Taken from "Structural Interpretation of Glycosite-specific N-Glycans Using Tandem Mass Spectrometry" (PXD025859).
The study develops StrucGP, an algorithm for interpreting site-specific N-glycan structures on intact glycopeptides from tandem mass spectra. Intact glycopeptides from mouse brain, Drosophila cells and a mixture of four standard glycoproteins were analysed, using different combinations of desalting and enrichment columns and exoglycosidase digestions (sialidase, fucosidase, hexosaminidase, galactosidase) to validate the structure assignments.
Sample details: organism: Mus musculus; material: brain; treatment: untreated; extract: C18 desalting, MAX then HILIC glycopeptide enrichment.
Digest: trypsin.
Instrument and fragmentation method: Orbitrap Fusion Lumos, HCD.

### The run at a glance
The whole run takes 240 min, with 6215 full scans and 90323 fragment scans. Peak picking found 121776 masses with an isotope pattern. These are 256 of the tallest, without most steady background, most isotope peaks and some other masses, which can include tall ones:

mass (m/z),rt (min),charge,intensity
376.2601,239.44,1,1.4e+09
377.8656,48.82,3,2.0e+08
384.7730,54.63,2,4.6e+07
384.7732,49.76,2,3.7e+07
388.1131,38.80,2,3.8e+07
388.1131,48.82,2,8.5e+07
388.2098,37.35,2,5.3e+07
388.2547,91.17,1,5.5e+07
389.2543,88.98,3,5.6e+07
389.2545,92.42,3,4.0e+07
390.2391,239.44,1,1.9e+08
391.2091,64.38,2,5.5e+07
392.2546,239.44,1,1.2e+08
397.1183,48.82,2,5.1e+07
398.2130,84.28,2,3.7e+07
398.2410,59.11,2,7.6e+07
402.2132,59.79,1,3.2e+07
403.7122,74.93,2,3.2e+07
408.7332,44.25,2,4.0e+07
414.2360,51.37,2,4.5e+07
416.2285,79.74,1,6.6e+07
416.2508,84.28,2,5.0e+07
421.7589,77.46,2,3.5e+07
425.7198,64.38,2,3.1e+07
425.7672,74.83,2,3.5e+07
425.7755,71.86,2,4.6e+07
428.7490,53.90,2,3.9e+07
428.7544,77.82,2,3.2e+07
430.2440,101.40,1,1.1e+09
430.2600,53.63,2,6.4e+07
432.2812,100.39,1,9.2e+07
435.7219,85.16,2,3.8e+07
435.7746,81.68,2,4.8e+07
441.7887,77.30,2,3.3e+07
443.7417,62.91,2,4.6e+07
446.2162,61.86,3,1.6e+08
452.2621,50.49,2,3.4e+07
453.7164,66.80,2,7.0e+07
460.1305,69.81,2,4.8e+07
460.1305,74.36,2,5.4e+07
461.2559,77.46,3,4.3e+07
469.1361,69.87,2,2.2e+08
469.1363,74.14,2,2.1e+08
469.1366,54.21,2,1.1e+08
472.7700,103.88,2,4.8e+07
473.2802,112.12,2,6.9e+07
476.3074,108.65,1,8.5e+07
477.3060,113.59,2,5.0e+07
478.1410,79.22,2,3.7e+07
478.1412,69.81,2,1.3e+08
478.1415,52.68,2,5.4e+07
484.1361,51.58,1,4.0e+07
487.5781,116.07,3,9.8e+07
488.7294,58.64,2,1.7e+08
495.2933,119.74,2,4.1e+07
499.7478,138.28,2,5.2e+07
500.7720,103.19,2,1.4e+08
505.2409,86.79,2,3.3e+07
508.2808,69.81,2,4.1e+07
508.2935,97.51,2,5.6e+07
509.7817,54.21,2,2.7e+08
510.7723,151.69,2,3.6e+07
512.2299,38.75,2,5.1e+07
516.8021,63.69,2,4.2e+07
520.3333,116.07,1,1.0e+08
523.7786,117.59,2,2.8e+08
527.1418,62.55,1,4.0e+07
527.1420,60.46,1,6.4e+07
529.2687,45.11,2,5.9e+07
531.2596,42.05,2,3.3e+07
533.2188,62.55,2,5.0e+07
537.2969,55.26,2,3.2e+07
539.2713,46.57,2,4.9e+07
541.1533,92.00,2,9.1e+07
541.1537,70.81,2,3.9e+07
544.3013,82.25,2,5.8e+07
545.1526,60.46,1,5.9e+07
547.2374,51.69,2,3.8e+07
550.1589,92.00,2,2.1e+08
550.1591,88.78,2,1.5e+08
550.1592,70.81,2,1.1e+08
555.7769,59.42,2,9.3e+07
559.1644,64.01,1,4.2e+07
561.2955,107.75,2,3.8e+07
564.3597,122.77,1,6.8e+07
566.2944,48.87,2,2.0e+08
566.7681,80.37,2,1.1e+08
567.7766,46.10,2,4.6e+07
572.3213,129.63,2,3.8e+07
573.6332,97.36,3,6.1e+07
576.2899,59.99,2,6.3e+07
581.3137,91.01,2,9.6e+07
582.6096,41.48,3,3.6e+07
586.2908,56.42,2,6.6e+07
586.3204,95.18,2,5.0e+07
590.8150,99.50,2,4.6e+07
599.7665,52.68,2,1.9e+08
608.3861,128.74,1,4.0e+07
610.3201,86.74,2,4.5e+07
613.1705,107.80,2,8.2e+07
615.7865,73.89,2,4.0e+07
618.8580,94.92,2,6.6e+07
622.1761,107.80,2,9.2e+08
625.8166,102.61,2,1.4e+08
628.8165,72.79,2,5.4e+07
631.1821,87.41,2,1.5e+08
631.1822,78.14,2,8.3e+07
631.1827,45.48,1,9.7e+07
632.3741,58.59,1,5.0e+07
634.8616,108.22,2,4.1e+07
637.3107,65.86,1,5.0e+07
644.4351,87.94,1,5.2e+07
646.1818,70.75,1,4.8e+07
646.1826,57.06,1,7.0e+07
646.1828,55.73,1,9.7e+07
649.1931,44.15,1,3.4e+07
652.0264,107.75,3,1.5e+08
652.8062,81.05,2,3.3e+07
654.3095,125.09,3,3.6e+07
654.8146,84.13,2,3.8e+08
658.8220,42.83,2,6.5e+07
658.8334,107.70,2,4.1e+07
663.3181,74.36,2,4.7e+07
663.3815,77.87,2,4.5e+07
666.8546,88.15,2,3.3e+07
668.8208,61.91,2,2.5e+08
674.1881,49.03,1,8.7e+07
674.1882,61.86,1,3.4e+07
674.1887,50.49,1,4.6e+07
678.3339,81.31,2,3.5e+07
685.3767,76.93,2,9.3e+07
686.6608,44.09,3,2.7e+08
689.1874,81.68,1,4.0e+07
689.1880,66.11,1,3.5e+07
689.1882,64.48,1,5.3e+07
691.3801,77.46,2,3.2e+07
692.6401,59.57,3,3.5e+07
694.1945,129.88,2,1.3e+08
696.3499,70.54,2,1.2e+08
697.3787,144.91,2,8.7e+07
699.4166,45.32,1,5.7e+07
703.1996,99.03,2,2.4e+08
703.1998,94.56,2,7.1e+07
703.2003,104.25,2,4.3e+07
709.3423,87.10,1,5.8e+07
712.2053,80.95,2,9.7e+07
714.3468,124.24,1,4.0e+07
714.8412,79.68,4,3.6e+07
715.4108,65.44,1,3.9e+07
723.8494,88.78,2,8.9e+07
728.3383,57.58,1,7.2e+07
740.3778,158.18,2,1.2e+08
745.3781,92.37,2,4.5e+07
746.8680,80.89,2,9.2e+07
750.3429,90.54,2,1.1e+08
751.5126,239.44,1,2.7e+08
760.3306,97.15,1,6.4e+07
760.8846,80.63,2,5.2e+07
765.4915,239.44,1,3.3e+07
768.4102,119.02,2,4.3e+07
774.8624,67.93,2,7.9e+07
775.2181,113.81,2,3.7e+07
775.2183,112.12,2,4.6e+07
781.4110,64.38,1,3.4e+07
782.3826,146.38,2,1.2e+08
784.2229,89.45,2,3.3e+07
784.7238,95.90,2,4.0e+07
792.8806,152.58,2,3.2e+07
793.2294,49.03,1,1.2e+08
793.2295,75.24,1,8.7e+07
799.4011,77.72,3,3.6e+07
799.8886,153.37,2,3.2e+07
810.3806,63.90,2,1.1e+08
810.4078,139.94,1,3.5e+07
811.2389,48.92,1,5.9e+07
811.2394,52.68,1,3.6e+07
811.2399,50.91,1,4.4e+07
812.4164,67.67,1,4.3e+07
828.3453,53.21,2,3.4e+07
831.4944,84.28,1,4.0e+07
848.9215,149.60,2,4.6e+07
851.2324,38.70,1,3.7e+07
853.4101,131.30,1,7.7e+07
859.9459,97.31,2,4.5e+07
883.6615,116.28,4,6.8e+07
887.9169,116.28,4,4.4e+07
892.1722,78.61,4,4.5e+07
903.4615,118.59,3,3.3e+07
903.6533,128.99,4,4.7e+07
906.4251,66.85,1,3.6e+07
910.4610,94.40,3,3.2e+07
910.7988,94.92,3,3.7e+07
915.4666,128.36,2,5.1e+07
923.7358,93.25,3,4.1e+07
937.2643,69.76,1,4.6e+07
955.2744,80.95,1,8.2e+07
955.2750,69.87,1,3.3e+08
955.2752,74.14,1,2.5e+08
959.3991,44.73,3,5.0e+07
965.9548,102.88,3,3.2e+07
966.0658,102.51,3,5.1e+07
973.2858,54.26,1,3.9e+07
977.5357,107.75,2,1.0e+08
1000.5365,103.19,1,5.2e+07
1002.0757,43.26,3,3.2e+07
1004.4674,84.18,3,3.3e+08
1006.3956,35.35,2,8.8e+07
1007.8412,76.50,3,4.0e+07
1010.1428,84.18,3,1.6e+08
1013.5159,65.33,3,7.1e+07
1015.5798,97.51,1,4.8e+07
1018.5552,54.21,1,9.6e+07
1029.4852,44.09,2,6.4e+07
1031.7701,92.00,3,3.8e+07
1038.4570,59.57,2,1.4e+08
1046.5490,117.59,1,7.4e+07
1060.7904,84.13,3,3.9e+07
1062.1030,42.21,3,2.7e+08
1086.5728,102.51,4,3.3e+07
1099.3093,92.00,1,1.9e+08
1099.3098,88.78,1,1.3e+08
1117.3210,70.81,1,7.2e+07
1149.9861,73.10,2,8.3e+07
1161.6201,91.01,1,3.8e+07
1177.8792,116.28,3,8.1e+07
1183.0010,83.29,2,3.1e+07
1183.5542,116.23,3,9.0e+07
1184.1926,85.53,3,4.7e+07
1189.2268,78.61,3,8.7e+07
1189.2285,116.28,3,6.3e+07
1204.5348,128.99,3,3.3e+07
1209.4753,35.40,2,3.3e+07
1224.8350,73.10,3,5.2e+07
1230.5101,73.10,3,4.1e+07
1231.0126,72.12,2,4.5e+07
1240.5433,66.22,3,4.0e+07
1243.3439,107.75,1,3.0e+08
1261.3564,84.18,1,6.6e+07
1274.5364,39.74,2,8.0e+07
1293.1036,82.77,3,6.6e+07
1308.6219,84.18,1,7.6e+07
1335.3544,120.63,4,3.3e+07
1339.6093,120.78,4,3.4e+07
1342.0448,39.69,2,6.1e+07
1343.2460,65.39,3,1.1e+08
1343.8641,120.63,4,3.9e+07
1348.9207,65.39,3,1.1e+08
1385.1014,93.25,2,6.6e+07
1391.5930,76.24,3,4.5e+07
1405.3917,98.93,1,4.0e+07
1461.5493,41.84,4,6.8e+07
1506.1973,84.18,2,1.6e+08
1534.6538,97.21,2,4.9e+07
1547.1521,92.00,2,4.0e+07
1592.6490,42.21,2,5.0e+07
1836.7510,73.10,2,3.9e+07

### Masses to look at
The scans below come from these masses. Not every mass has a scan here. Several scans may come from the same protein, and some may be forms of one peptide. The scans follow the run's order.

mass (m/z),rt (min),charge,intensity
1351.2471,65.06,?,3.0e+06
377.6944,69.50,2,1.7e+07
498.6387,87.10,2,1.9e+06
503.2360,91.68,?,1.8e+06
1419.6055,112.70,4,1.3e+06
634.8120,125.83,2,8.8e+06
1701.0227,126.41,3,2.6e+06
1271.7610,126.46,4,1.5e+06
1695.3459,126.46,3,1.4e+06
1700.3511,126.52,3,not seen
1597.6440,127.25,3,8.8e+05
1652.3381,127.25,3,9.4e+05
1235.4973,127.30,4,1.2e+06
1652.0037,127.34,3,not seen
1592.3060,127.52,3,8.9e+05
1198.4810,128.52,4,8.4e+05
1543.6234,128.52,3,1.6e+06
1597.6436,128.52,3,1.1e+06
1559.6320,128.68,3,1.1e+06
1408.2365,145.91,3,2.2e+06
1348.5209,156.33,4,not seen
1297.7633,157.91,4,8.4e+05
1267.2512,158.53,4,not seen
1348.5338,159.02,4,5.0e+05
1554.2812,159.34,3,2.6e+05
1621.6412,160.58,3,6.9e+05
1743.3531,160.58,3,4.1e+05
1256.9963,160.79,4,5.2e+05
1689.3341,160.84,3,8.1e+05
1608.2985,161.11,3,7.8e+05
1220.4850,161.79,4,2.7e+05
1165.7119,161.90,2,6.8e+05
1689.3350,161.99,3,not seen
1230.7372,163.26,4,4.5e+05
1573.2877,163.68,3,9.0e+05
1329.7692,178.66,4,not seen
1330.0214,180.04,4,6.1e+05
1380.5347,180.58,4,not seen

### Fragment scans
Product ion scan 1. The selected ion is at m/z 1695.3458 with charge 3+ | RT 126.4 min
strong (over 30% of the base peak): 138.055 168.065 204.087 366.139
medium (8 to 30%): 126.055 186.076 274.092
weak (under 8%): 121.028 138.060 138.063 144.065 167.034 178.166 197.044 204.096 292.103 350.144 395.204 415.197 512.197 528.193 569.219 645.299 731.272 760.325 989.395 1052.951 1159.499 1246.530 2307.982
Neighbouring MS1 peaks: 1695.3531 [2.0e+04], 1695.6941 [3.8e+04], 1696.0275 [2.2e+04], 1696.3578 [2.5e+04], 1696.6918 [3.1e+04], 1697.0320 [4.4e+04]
Matched peaks: y(3) +GYR 395.204, y(5) +SY 645.299, y(6) +D 760.325, y(8) +ND 989.395, y(10) +GL 1159.499, y(11) +S 1246.530, b(3) +LDW 415.197, ox HexNAc fragment 138.055, ox HexNAc fragment 144.065, ox HexNAc-2H2O 168.065, ox HexNAc-H2O 186.076, ox HexNAc 204.087, ox NeuAc-H2O 274.092, ox NeuAc 292.103, ox HexHexNAc 366.139, ox HexHexNAcFuc 512.197, ox Hex2HexNAc 528.193, Y0²⁺ 1052.951, Y1 2307.982
Call: LDWLGNC[+57.0215]SGLNDDSYGYR carrying about 2977 Da of N-glycan of unsettled composition, taking the precursor as the M+2 isotope peak
Confidence in the match: fairly high
Protein: Sodium/potassium-transporting ATPase subunit beta-1 (Atp1b1, P14094)

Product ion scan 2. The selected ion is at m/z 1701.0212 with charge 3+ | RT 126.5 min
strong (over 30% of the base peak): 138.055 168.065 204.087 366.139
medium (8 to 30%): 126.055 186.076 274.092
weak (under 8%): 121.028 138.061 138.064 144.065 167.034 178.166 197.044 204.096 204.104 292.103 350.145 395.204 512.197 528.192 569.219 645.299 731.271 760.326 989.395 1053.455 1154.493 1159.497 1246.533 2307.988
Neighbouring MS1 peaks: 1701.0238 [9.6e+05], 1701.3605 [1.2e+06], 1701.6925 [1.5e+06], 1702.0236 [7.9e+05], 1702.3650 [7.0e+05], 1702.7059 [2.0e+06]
Matched peaks: nothing assigned
Call: no peptide assigned

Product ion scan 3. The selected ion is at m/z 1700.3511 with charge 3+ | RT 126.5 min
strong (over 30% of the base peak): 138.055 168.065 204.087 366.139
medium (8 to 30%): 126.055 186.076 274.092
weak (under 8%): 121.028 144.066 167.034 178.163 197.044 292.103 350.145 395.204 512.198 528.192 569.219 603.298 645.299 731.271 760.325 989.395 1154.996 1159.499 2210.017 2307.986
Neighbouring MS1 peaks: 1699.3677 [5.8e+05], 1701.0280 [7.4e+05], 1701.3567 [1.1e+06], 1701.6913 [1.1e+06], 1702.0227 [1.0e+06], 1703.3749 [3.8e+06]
Matched peaks: nothing assigned
Call: not identified

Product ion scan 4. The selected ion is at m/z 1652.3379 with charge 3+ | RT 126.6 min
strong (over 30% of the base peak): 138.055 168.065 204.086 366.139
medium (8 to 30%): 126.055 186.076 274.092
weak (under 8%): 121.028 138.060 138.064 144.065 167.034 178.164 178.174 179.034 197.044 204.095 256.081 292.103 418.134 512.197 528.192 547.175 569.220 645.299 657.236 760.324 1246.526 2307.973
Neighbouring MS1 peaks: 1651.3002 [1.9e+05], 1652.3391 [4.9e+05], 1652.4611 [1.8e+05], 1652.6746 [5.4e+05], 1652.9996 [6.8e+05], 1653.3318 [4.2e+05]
Matched peaks: nothing assigned
Call: no confident match

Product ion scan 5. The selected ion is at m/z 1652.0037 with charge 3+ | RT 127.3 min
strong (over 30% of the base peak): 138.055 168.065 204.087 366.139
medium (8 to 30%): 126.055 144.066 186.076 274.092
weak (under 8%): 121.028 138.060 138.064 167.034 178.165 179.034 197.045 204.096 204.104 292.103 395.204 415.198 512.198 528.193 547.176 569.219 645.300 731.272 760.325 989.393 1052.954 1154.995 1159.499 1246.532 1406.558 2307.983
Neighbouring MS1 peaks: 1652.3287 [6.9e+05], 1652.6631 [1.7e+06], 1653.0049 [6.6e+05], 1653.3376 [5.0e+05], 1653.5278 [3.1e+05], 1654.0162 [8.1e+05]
Matched peaks: y(3) +GYR 395.204, y(5) +SY 645.300, y(6) +D 760.325, y(8) +ND 989.393, y(10) +GL 1159.499, y(11) +S 1246.532, y(12) +C[+57.0215] 1406.558, b(3) +LDW 415.198, ox HexNAc fragment 138.055, ox HexNAc fragment 144.066, ox HexNAc-2H2O 168.065, ox HexNAc-H2O 186.076, ox HexNAc 204.087, ox HexHexNAc 366.139, ox HexHexNAcFuc 512.198, ox Hex2HexNAc 528.193, Y0²⁺ 1052.954, Y1 2307.983
Call: LDWLGNC[+57.0215]SGLNDDSYGYR with an N-glycan of about 2848 Da, composition not settled, taking the precursor as the M+1 isotope peak
Confidence in the match: fairly high
Protein: Sodium/potassium-transporting ATPase subunit beta-1 (Atp1b1, P14094)

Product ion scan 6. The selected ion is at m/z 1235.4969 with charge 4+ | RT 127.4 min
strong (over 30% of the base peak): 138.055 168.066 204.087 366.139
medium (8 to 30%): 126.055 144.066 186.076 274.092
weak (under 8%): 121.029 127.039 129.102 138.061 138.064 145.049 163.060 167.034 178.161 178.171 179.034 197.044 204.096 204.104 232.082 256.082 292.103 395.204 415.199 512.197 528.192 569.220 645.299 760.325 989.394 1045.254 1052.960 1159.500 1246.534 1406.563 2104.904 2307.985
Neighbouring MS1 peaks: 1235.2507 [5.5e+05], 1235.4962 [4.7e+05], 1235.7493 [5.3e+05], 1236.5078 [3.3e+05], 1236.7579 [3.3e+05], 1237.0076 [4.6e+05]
Matched peaks: y(3) +GYR 395.204, y(5) +SY 645.299, y(6) +D 760.325, y(8) +ND 989.394, y(10) +GL 1159.500, y(11) +S 1246.534, y(12) +C[+57.0215] 1406.563, b(3) +LDW 415.199, ox HexNAc fragment 138.055, ox HexNAc fragment 144.066, ox HexNAc-2H2O 168.066, ox HexNAc-H2O 186.076, ox HexNAc 204.087, ox HexHexNAc 366.139, ox HexHexNAcFuc 512.197, ox Hex2HexNAc 528.192, Y0²⁺ 1052.960, Y0 2104.904, Y1 2307.985
Call: LDWLGNC[+57.0215]SGLNDDSYGYR with an N-glycan of about 2832 Da, composition not settled, taking the precursor as the M+2 isotope peak
Confidence in the match: fairly high
Protein: Sodium/potassium-transporting ATPase subunit beta-1 (Atp1b1, P14094)

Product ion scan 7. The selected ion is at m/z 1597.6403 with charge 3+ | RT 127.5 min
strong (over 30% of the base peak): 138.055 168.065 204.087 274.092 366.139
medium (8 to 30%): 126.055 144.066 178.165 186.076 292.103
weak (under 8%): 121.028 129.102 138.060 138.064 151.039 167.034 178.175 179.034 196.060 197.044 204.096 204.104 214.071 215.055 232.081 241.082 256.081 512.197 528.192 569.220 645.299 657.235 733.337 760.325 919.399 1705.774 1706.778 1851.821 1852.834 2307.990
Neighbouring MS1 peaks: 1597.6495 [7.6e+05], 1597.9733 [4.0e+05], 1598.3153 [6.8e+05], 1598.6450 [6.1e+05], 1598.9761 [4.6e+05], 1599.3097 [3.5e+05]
Matched peaks: nothing assigned
Call: not identified

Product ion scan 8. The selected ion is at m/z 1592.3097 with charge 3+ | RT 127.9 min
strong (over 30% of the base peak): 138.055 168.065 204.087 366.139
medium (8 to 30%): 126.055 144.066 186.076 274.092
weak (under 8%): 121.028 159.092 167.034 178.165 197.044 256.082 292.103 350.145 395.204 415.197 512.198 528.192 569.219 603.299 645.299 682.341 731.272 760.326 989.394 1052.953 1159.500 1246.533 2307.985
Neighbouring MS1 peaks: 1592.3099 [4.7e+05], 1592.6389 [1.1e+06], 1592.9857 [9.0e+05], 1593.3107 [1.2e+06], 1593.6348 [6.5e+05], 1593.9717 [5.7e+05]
Matched peaks: y(3) +GYR 395.204, y(5) +SY 645.299, y(6) +D 760.326, y(8) +ND 989.394, y(10) +GL 1159.500, y(11) +S 1246.533, b(3) +LDW 415.197, ox HexNAc fragment 138.055, ox HexNAc fragment 144.066, ox HexNAc-2H2O 168.065, ox HexNAc-H2O 186.076, ox HexNAc 204.087, ox HexHexNAc 366.139, ox HexHexNAcFuc 512.198, ox Hex2HexNAc 528.192, Y0²⁺ 1052.953, Y1 2307.985, imm W 159.092
Call: LDWLGNC[+57.0215]SGLNDDSYGYR with an N-glycan of about 2670 Da, composition not settled
Confidence in the match: fairly high
Protein: Sodium/potassium-transporting ATPase subunit beta-1 (Atp1b1, P14094)

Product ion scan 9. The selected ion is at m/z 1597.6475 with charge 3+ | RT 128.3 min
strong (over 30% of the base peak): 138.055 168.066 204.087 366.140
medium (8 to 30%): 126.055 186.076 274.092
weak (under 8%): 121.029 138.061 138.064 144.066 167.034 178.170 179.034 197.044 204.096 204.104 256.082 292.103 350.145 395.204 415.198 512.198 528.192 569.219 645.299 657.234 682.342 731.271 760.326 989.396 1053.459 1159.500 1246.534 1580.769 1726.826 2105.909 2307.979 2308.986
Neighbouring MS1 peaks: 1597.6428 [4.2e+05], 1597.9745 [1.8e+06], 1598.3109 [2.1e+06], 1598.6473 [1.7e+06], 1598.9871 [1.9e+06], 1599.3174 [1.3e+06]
Matched peaks: nothing assigned
Call: no peptide assigned

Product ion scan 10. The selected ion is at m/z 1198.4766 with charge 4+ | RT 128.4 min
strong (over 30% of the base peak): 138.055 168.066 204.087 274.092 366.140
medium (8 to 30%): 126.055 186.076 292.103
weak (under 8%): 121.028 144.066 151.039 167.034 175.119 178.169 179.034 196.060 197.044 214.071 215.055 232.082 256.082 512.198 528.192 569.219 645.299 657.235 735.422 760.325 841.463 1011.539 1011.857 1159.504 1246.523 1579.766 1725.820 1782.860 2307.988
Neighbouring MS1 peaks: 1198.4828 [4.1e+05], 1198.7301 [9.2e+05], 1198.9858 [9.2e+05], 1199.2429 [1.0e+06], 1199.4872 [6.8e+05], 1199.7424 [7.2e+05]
Matched peaks: nothing assigned
Call: unidentified

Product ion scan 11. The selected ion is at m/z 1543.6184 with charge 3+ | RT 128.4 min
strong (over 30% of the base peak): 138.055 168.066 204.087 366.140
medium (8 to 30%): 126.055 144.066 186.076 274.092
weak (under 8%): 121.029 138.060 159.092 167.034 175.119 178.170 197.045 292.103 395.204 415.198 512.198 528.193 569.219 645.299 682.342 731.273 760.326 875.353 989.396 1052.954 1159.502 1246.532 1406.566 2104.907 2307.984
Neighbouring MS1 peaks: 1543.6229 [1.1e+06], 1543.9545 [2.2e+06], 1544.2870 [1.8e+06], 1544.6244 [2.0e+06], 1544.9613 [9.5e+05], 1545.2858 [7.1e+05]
Matched peaks: y(1) +R 175.119, y(3) +GY 395.204, y(5) +SY 645.299, y(6) +D 760.326, y(7) +D 875.353, y(8) +N 989.396, y(10) +GL 1159.502, y(11) +S 1246.532, y(12) +C[+57.0215] 1406.566, b(3) +LDW 415.198, ox HexNAc fragment 138.055, ox HexNAc fragment 144.066, ox HexNAc-2H2O 168.066, ox HexNAc-H2O 186.076, ox HexNAc 204.087, ox HexHexNAc 366.140, ox HexHexNAcFuc 512.198, ox Hex2HexNAc 528.193, Y0²⁺ 1052.954, Y0 2104.907, Y1 2307.984, imm W 159.092
Call: LDWLGNC[+57.0215]SGLNDDSYGYR plus an N-glycan near 2524 Da; its composition is open
Confidence in the match: fairly high
Protein: Sodium/potassium-transporting ATPase subunit beta-1 (Atp1b1, P14094)

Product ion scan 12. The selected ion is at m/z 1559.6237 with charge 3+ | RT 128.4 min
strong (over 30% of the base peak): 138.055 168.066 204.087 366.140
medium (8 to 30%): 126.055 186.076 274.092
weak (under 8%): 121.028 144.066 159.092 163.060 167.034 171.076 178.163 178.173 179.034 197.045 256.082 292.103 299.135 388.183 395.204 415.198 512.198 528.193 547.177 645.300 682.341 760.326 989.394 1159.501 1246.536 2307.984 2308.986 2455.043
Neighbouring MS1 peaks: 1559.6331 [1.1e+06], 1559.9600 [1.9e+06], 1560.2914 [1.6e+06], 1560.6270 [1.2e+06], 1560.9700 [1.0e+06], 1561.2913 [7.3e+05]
Matched peaks: nothing assigned
Call: not identified

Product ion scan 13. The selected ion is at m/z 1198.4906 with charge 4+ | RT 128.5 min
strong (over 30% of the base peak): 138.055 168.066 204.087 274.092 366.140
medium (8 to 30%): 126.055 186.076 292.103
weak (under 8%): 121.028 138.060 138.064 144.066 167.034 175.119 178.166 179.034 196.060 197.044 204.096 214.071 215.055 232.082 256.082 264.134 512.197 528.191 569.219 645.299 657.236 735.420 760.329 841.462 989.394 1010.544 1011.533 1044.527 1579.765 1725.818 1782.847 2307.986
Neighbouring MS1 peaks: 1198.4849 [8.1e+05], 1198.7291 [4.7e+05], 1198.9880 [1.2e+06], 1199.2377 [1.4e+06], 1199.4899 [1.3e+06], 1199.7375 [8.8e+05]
Matched peaks: nothing assigned
Call: no peptide assigned

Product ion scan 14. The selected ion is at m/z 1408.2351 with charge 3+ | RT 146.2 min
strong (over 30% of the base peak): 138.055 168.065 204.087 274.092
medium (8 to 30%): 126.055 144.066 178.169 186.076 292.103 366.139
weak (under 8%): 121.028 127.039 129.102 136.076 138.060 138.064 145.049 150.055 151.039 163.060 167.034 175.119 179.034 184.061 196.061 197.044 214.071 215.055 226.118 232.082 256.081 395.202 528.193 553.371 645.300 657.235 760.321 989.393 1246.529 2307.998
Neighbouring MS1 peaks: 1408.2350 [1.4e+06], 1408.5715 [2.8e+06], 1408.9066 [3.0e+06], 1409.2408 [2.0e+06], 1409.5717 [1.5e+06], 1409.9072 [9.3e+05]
Matched peaks: nothing assigned
Call: no reliable match

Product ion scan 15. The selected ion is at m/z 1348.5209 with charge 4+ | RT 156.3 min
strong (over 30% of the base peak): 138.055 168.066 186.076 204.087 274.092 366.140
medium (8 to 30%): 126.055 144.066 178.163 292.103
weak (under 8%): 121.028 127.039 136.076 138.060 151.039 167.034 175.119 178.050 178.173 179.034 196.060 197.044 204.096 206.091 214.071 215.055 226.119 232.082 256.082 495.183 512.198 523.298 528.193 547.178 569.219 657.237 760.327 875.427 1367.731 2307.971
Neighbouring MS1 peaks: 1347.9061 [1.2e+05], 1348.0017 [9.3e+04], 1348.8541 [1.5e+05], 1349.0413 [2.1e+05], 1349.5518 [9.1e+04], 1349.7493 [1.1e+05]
Matched peaks: nothing assigned
Call: unknown

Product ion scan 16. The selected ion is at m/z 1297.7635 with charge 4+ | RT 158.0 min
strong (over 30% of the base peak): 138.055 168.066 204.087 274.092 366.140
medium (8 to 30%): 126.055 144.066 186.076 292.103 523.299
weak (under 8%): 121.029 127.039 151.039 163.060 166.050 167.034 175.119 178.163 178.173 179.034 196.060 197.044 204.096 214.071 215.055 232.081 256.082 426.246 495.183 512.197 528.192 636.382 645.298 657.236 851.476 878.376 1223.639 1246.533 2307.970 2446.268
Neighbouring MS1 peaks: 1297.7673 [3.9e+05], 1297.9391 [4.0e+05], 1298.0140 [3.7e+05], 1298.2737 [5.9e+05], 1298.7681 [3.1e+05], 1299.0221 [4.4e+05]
Matched peaks: nothing assigned
Call: not identified

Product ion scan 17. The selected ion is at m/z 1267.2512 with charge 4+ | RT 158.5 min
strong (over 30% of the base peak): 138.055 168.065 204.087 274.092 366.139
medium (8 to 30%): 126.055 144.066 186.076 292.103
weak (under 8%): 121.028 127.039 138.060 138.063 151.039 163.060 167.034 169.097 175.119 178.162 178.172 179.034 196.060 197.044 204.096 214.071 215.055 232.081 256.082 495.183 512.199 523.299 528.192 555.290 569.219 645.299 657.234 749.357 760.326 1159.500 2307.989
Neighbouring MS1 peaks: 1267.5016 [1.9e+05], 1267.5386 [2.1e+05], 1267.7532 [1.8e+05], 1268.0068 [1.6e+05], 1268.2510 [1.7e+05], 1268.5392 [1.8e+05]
Matched peaks: nothing assigned
Call: not identified

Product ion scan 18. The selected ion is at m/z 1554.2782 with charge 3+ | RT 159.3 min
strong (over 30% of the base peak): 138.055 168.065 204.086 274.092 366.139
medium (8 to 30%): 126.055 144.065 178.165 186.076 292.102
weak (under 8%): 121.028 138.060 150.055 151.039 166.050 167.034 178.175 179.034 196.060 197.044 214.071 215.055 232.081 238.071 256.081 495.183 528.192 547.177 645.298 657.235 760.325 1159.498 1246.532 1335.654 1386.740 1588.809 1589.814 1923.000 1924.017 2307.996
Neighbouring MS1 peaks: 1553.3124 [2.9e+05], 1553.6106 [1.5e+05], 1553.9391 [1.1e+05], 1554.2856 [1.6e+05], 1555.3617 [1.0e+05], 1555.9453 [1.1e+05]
Matched peaks: nothing assigned
Call: unknown

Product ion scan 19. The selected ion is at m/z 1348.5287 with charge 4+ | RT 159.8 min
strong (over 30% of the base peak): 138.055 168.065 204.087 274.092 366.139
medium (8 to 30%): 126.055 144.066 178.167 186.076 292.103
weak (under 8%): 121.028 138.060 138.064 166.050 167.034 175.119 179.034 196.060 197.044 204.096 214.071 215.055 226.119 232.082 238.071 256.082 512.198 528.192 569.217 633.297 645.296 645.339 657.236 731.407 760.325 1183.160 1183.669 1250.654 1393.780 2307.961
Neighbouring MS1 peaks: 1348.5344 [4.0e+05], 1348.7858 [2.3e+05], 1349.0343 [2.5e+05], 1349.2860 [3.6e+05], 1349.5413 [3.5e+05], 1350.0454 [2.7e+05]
Matched peaks: nothing assigned
Call: none found

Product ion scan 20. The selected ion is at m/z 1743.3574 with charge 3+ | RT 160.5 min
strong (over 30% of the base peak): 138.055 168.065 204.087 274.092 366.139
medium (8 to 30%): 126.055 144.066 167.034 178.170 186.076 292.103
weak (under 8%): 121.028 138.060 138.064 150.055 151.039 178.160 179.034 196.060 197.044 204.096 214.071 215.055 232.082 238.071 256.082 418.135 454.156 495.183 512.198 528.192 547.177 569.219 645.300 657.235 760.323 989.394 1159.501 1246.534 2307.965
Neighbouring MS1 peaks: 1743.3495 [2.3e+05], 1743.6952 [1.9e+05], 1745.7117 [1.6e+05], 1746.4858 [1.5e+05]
Matched peaks: nothing assigned
Call: none found

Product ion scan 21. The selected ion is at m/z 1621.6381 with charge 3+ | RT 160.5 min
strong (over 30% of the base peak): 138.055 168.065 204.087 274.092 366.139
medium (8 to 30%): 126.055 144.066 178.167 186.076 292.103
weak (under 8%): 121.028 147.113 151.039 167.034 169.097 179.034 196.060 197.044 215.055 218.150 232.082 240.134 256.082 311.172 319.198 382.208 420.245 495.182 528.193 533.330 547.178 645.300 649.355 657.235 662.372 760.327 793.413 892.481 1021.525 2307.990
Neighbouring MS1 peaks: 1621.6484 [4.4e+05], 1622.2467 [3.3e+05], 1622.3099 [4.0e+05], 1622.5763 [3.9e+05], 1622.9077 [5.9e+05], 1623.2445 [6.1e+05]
Matched peaks: nothing assigned
Call: no confident match

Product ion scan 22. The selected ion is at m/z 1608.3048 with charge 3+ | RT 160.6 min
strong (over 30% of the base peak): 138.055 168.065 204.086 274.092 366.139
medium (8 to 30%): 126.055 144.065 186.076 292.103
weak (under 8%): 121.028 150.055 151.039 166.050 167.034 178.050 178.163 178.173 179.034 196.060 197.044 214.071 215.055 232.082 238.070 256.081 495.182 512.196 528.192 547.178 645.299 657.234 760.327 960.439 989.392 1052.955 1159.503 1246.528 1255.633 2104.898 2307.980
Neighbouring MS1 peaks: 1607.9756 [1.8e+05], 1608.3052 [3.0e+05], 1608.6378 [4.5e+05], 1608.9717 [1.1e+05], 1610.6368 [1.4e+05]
Matched peaks: y(5) 645.299, y(6) +D 760.327, y(8) +ND 989.392, y(10) +GL 1159.503, y(11) +S 1246.528, ox HexNAc fragment 138.055, ox HexNAc fragment 144.065, ox HexNAc-2H2O 168.065, ox HexNAc-H2O 186.076, ox HexNAc 204.086, ox NeuAc-H2O 274.092, ox NeuAc 292.103, ox HexHexNAc 366.139, ox HexHexNAcFuc 512.196, ox Hex2HexNAc 528.192, ox HexHexNAcNeuAc 657.234, Y0²⁺ 1052.955, Y0 2104.898, Y1 2307.980
Call: LDWLGN[+2715.9626]C[+57.0215]SGLNDDSYGYR via the M+2 peak
Confidence in the match: fairly high
Protein: Sodium/potassium-transporting ATPase subunit beta-1 (Atp1b1, P14094)

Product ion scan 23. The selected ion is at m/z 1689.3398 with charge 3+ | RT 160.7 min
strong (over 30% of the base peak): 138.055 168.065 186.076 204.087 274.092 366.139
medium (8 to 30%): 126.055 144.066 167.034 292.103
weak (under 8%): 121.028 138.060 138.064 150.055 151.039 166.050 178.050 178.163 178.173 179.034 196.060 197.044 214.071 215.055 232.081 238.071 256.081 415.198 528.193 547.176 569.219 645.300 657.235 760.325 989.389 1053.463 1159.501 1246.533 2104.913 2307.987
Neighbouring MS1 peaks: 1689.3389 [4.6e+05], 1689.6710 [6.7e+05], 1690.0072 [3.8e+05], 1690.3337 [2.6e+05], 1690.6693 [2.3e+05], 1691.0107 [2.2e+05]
Matched peaks: y(5) 645.300, y(6) +D 760.325, y(8) +ND 989.389, y(10) +GL 1159.501, y(11) +S 1246.533, b(3) +LDW 415.198, ox HexNAc fragment 138.055, ox HexNAc fragment 144.066, ox HexNAc-2H2O 168.065, ox HexNAc-H2O 186.076, ox HexNAc 204.087, ox NeuAc-H2O 274.092, ox NeuAc 292.103, ox HexHexNAc 366.139, ox Hex2HexNAc 528.193, ox HexHexNAcNeuAc 657.235, Y0 2104.913, Y1 2307.987
Call: LDWLGN[+2960.0685]C[+57.0215]SGLNDDSYGYR via the M+1 peak
Confidence in the match: fairly high
Protein: Sodium/potassium-transporting ATPase subunit beta-1 (Atp1b1, P14094)

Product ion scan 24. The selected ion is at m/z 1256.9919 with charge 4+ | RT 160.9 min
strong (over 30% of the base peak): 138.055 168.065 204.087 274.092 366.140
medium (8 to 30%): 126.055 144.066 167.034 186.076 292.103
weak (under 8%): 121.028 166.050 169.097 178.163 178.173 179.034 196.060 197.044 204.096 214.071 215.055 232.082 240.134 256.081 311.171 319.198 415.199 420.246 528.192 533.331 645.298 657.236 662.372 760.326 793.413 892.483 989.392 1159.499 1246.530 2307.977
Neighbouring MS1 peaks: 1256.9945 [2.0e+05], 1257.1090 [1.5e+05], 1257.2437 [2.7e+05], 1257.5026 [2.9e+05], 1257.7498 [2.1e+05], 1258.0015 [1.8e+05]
Matched peaks: nothing assigned
Call: unidentified

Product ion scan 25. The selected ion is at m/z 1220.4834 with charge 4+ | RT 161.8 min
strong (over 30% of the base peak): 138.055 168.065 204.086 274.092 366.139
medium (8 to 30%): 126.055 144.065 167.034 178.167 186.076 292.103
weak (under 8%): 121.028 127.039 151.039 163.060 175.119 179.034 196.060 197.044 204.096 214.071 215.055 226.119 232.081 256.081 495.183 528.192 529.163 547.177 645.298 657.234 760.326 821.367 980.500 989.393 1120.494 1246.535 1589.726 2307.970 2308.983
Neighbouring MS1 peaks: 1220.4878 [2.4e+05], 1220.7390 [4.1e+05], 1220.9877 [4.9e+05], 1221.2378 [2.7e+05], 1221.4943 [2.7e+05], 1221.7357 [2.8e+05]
Matched peaks: nothing assigned
Call: no peptide assigned

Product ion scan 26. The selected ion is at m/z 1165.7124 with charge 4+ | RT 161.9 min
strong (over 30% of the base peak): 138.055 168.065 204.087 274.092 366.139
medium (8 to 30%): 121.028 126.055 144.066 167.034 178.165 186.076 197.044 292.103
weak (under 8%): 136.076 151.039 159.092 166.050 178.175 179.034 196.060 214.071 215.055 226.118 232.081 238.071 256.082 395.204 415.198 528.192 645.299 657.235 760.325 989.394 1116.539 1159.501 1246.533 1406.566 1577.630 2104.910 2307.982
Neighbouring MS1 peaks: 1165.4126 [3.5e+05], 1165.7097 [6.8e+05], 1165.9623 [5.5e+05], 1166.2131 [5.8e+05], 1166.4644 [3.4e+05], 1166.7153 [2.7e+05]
Matched peaks: y(3) +GYR 395.204, y(5) +SY 645.299, y(6) +D 760.325, y(8) +ND 989.394, y(10) +GL 1159.501, y(11) +S 1246.533, y(12) +C[+57.0215] 1406.566, y(14) +GN 1577.630, b(3) +LDW 415.198, ox HexNAc fragment 138.055, ox HexNAc fragment 144.066, ox HexNAc-2H2O 168.065, ox HexNAc-H2O 186.076, ox HexNAc 204.087, ox NeuAc-H2O 274.092, ox NeuAc 292.103, ox HexHexNAc 366.139, ox Hex2HexNAc 528.192, ox HexHexNAcNeuAc 657.235, Y0 2104.910, Y1 2307.982, imm Y 136.076, imm W 159.092
Call: LDWLGN[+2553.9097]C[+57.0215]SGLNDDSYGYR via the M+1 peak
Confidence in the match: fairly high
Protein: Sodium/potassium-transporting ATPase subunit beta-1 (Atp1b1, P14094)

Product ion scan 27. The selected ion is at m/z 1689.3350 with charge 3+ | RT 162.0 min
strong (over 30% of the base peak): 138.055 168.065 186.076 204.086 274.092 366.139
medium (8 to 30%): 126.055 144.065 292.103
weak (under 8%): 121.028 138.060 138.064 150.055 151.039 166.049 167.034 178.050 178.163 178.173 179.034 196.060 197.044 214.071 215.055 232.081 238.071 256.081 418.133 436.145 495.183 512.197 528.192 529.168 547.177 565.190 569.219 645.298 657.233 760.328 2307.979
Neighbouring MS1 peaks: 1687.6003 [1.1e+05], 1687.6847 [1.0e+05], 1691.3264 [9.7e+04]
Matched peaks: nothing assigned
Call: no peptide assigned

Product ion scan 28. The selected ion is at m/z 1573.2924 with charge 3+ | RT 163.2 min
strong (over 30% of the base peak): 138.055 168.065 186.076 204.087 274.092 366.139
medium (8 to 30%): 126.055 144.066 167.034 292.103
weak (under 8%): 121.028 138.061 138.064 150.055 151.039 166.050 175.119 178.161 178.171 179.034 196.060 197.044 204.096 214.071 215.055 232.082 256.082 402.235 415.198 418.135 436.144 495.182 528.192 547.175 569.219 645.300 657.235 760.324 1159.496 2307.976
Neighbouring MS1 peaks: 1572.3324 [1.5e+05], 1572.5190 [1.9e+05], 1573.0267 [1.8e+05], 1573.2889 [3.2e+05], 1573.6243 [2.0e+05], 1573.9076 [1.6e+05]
Matched peaks: nothing assigned
Call: no reliable match

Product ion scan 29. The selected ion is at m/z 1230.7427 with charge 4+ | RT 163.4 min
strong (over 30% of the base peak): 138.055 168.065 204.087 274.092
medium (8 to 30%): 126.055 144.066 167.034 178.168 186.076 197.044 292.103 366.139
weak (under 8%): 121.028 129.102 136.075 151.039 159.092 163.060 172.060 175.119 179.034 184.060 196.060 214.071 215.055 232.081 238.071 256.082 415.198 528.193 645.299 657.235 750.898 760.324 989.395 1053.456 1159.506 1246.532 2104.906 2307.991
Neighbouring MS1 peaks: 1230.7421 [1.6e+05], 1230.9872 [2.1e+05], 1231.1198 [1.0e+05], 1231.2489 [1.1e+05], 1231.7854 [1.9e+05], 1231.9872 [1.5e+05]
Matched peaks: y(1) +R 175.119, y(5) 645.299, y(6) +D 760.324, y(8) +ND 989.395, y(10) +GL 1159.506, y(11) +S 1246.532, b(3) +LDW 415.198, ox HexNAc fragment 138.055, ox HexNAc fragment 144.066, ox HexNAc-2H2O 168.065, ox HexNAc-H2O 186.076, ox HexNAc 204.087, ox NeuAc-H2O 274.092, ox NeuAc 292.103, ox HexHexNAc 366.139, ox Hex2HexNAc 528.193, ox HexHexNAcNeuAc 657.235, Y0 2104.906, Y1 2307.991, imm Y 136.075, imm W 159.092
Call: LDWLGN[+2814.0106]C[+57.0215]SGLNDDSYGYR via the M+1 peak
Confidence in the match: fairly high
Protein: Sodium/potassium-transporting ATPase subunit beta-1 (Atp1b1, P14094)

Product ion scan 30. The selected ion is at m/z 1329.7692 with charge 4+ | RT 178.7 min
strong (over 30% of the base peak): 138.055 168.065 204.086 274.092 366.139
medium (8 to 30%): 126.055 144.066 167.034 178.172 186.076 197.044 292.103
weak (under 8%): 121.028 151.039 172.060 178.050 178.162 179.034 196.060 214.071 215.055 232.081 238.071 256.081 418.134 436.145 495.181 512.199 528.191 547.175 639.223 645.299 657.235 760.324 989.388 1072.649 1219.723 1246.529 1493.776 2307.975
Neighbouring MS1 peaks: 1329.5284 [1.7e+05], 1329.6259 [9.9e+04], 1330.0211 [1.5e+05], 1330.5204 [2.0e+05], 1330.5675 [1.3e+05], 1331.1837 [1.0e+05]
Matched peaks: nothing assigned
Call: no peptide assigned

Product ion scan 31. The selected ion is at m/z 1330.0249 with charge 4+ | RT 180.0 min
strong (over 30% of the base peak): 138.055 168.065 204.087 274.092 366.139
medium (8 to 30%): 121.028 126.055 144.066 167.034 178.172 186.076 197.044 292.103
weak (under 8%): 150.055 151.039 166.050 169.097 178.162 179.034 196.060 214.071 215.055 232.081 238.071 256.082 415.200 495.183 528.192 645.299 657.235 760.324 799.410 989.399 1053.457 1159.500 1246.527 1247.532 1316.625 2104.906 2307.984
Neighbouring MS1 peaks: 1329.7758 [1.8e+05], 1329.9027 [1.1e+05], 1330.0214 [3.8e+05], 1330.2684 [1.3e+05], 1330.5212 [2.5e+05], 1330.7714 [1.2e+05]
Matched peaks: y(5) 645.299, y(6) +D 760.324, y(8) +ND 989.399, y(10) +GL 1159.500, y(11) +S 1246.527, b(3) +LDW 415.200, ox HexNAc fragment 138.055, ox HexNAc fragment 144.066, ox HexNAc-2H2O 168.065, ox HexNAc-H2O 186.076, ox HexNAc 204.087, ox NeuAc-H2O 274.092, ox NeuAc 292.103, ox HexHexNAc 366.139, ox Hex2HexNAc 528.192, ox HexHexNAcNeuAc 657.235, Y0 2104.906, Y1 2307.984, y(11) M+1 1247.532
Call: LDWLGN[+3210.1373]C[+57.0215]SGLNDDSYGYR via the M+2 peak
Confidence in the match: fairly high
Protein: Sodium/potassium-transporting ATPase subunit beta-1 (Atp1b1, P14094)

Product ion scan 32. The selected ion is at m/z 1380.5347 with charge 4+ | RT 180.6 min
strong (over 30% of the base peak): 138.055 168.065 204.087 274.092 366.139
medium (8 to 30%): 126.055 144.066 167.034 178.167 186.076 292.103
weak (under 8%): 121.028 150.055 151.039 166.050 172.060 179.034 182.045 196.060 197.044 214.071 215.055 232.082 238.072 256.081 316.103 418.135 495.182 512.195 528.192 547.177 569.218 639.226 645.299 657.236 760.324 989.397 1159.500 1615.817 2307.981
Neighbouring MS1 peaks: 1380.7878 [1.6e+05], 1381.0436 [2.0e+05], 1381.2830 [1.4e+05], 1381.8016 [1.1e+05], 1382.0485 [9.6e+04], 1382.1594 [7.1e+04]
Matched peaks: nothing assigned
Call: none found

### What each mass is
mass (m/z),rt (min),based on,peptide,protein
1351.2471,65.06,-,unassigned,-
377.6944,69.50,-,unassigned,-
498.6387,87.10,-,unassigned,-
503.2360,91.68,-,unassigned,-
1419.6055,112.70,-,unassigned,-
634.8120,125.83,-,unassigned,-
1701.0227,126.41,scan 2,unassigned,-
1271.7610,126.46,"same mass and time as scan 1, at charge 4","LDWLGNC[+57.0215]SGLNDDSYGYR plus an N-glycan near 2977 Da; its composition is open, taking the precursor as the M+2 isotope peak",Atp1b1
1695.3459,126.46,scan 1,"LDWLGNC[+57.0215]SGLNDDSYGYR, glycosylated (about 2977 Da of glycan, composition uncertain), taking the precursor as the M+2 isotope peak",Atp1b1
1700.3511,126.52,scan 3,unassigned,-
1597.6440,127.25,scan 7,unassigned,-
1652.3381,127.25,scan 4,unassigned,-
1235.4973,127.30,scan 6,"LDWLGNC[+57.0215]SGLNDDSYGYR, glycosylated (about 2832 Da of glycan, composition uncertain), taking the precursor as the M+2 isotope peak",Atp1b1
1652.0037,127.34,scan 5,"LDWLGNC[+57.0215]SGLNDDSYGYR plus an N-glycan near 2848 Da; its composition is open, taking the precursor as the M+1 isotope peak",Atp1b1
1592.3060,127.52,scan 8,"LDWLGNC[+57.0215]SGLNDDSYGYR, glycosylated (about 2670 Da of glycan, composition uncertain)",Atp1b1
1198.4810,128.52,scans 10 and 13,unassigned,-
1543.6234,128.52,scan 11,"LDWLGNC[+57.0215]SGLNDDSYGYR, glycosylated (about 2524 Da of glycan, composition uncertain)",Atp1b1
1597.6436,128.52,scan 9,unassigned,-
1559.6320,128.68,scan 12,unassigned,-
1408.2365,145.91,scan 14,unassigned,-
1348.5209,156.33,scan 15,unassigned,-
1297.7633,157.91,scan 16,unassigned,-
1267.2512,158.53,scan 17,unassigned,-
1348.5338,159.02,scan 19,unassigned,-
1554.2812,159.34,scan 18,unassigned,-
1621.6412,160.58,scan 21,unassigned,-
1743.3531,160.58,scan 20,unassigned,-
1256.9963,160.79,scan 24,unassigned,-
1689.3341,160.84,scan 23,LDWLGN[+2960.0685]C[+57.0215]SGLNDDSYGYR via the M+1 peak,Atp1b1
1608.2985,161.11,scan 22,LDWLGN[+2715.9626]C[+57.0215]SGLNDDSYGYR via the M+2 peak,Atp1b1
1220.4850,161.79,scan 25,unassigned,-
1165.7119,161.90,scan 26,LDWLGN[+2553.9097]C[+57.0215]SGLNDDSYGYR via the M+1 peak,Atp1b1
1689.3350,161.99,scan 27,unassigned,-
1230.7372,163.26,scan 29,LDWLGN[+2814.0106]C[+57.0215]SGLNDDSYGYR via the M+1 peak,Atp1b1
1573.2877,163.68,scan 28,unassigned,-
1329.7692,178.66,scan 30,unassigned,-
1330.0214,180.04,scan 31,LDWLGN[+3210.1373]C[+57.0215]SGLNDDSYGYR via the M+2 peak,Atp1b1
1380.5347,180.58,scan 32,unassigned,-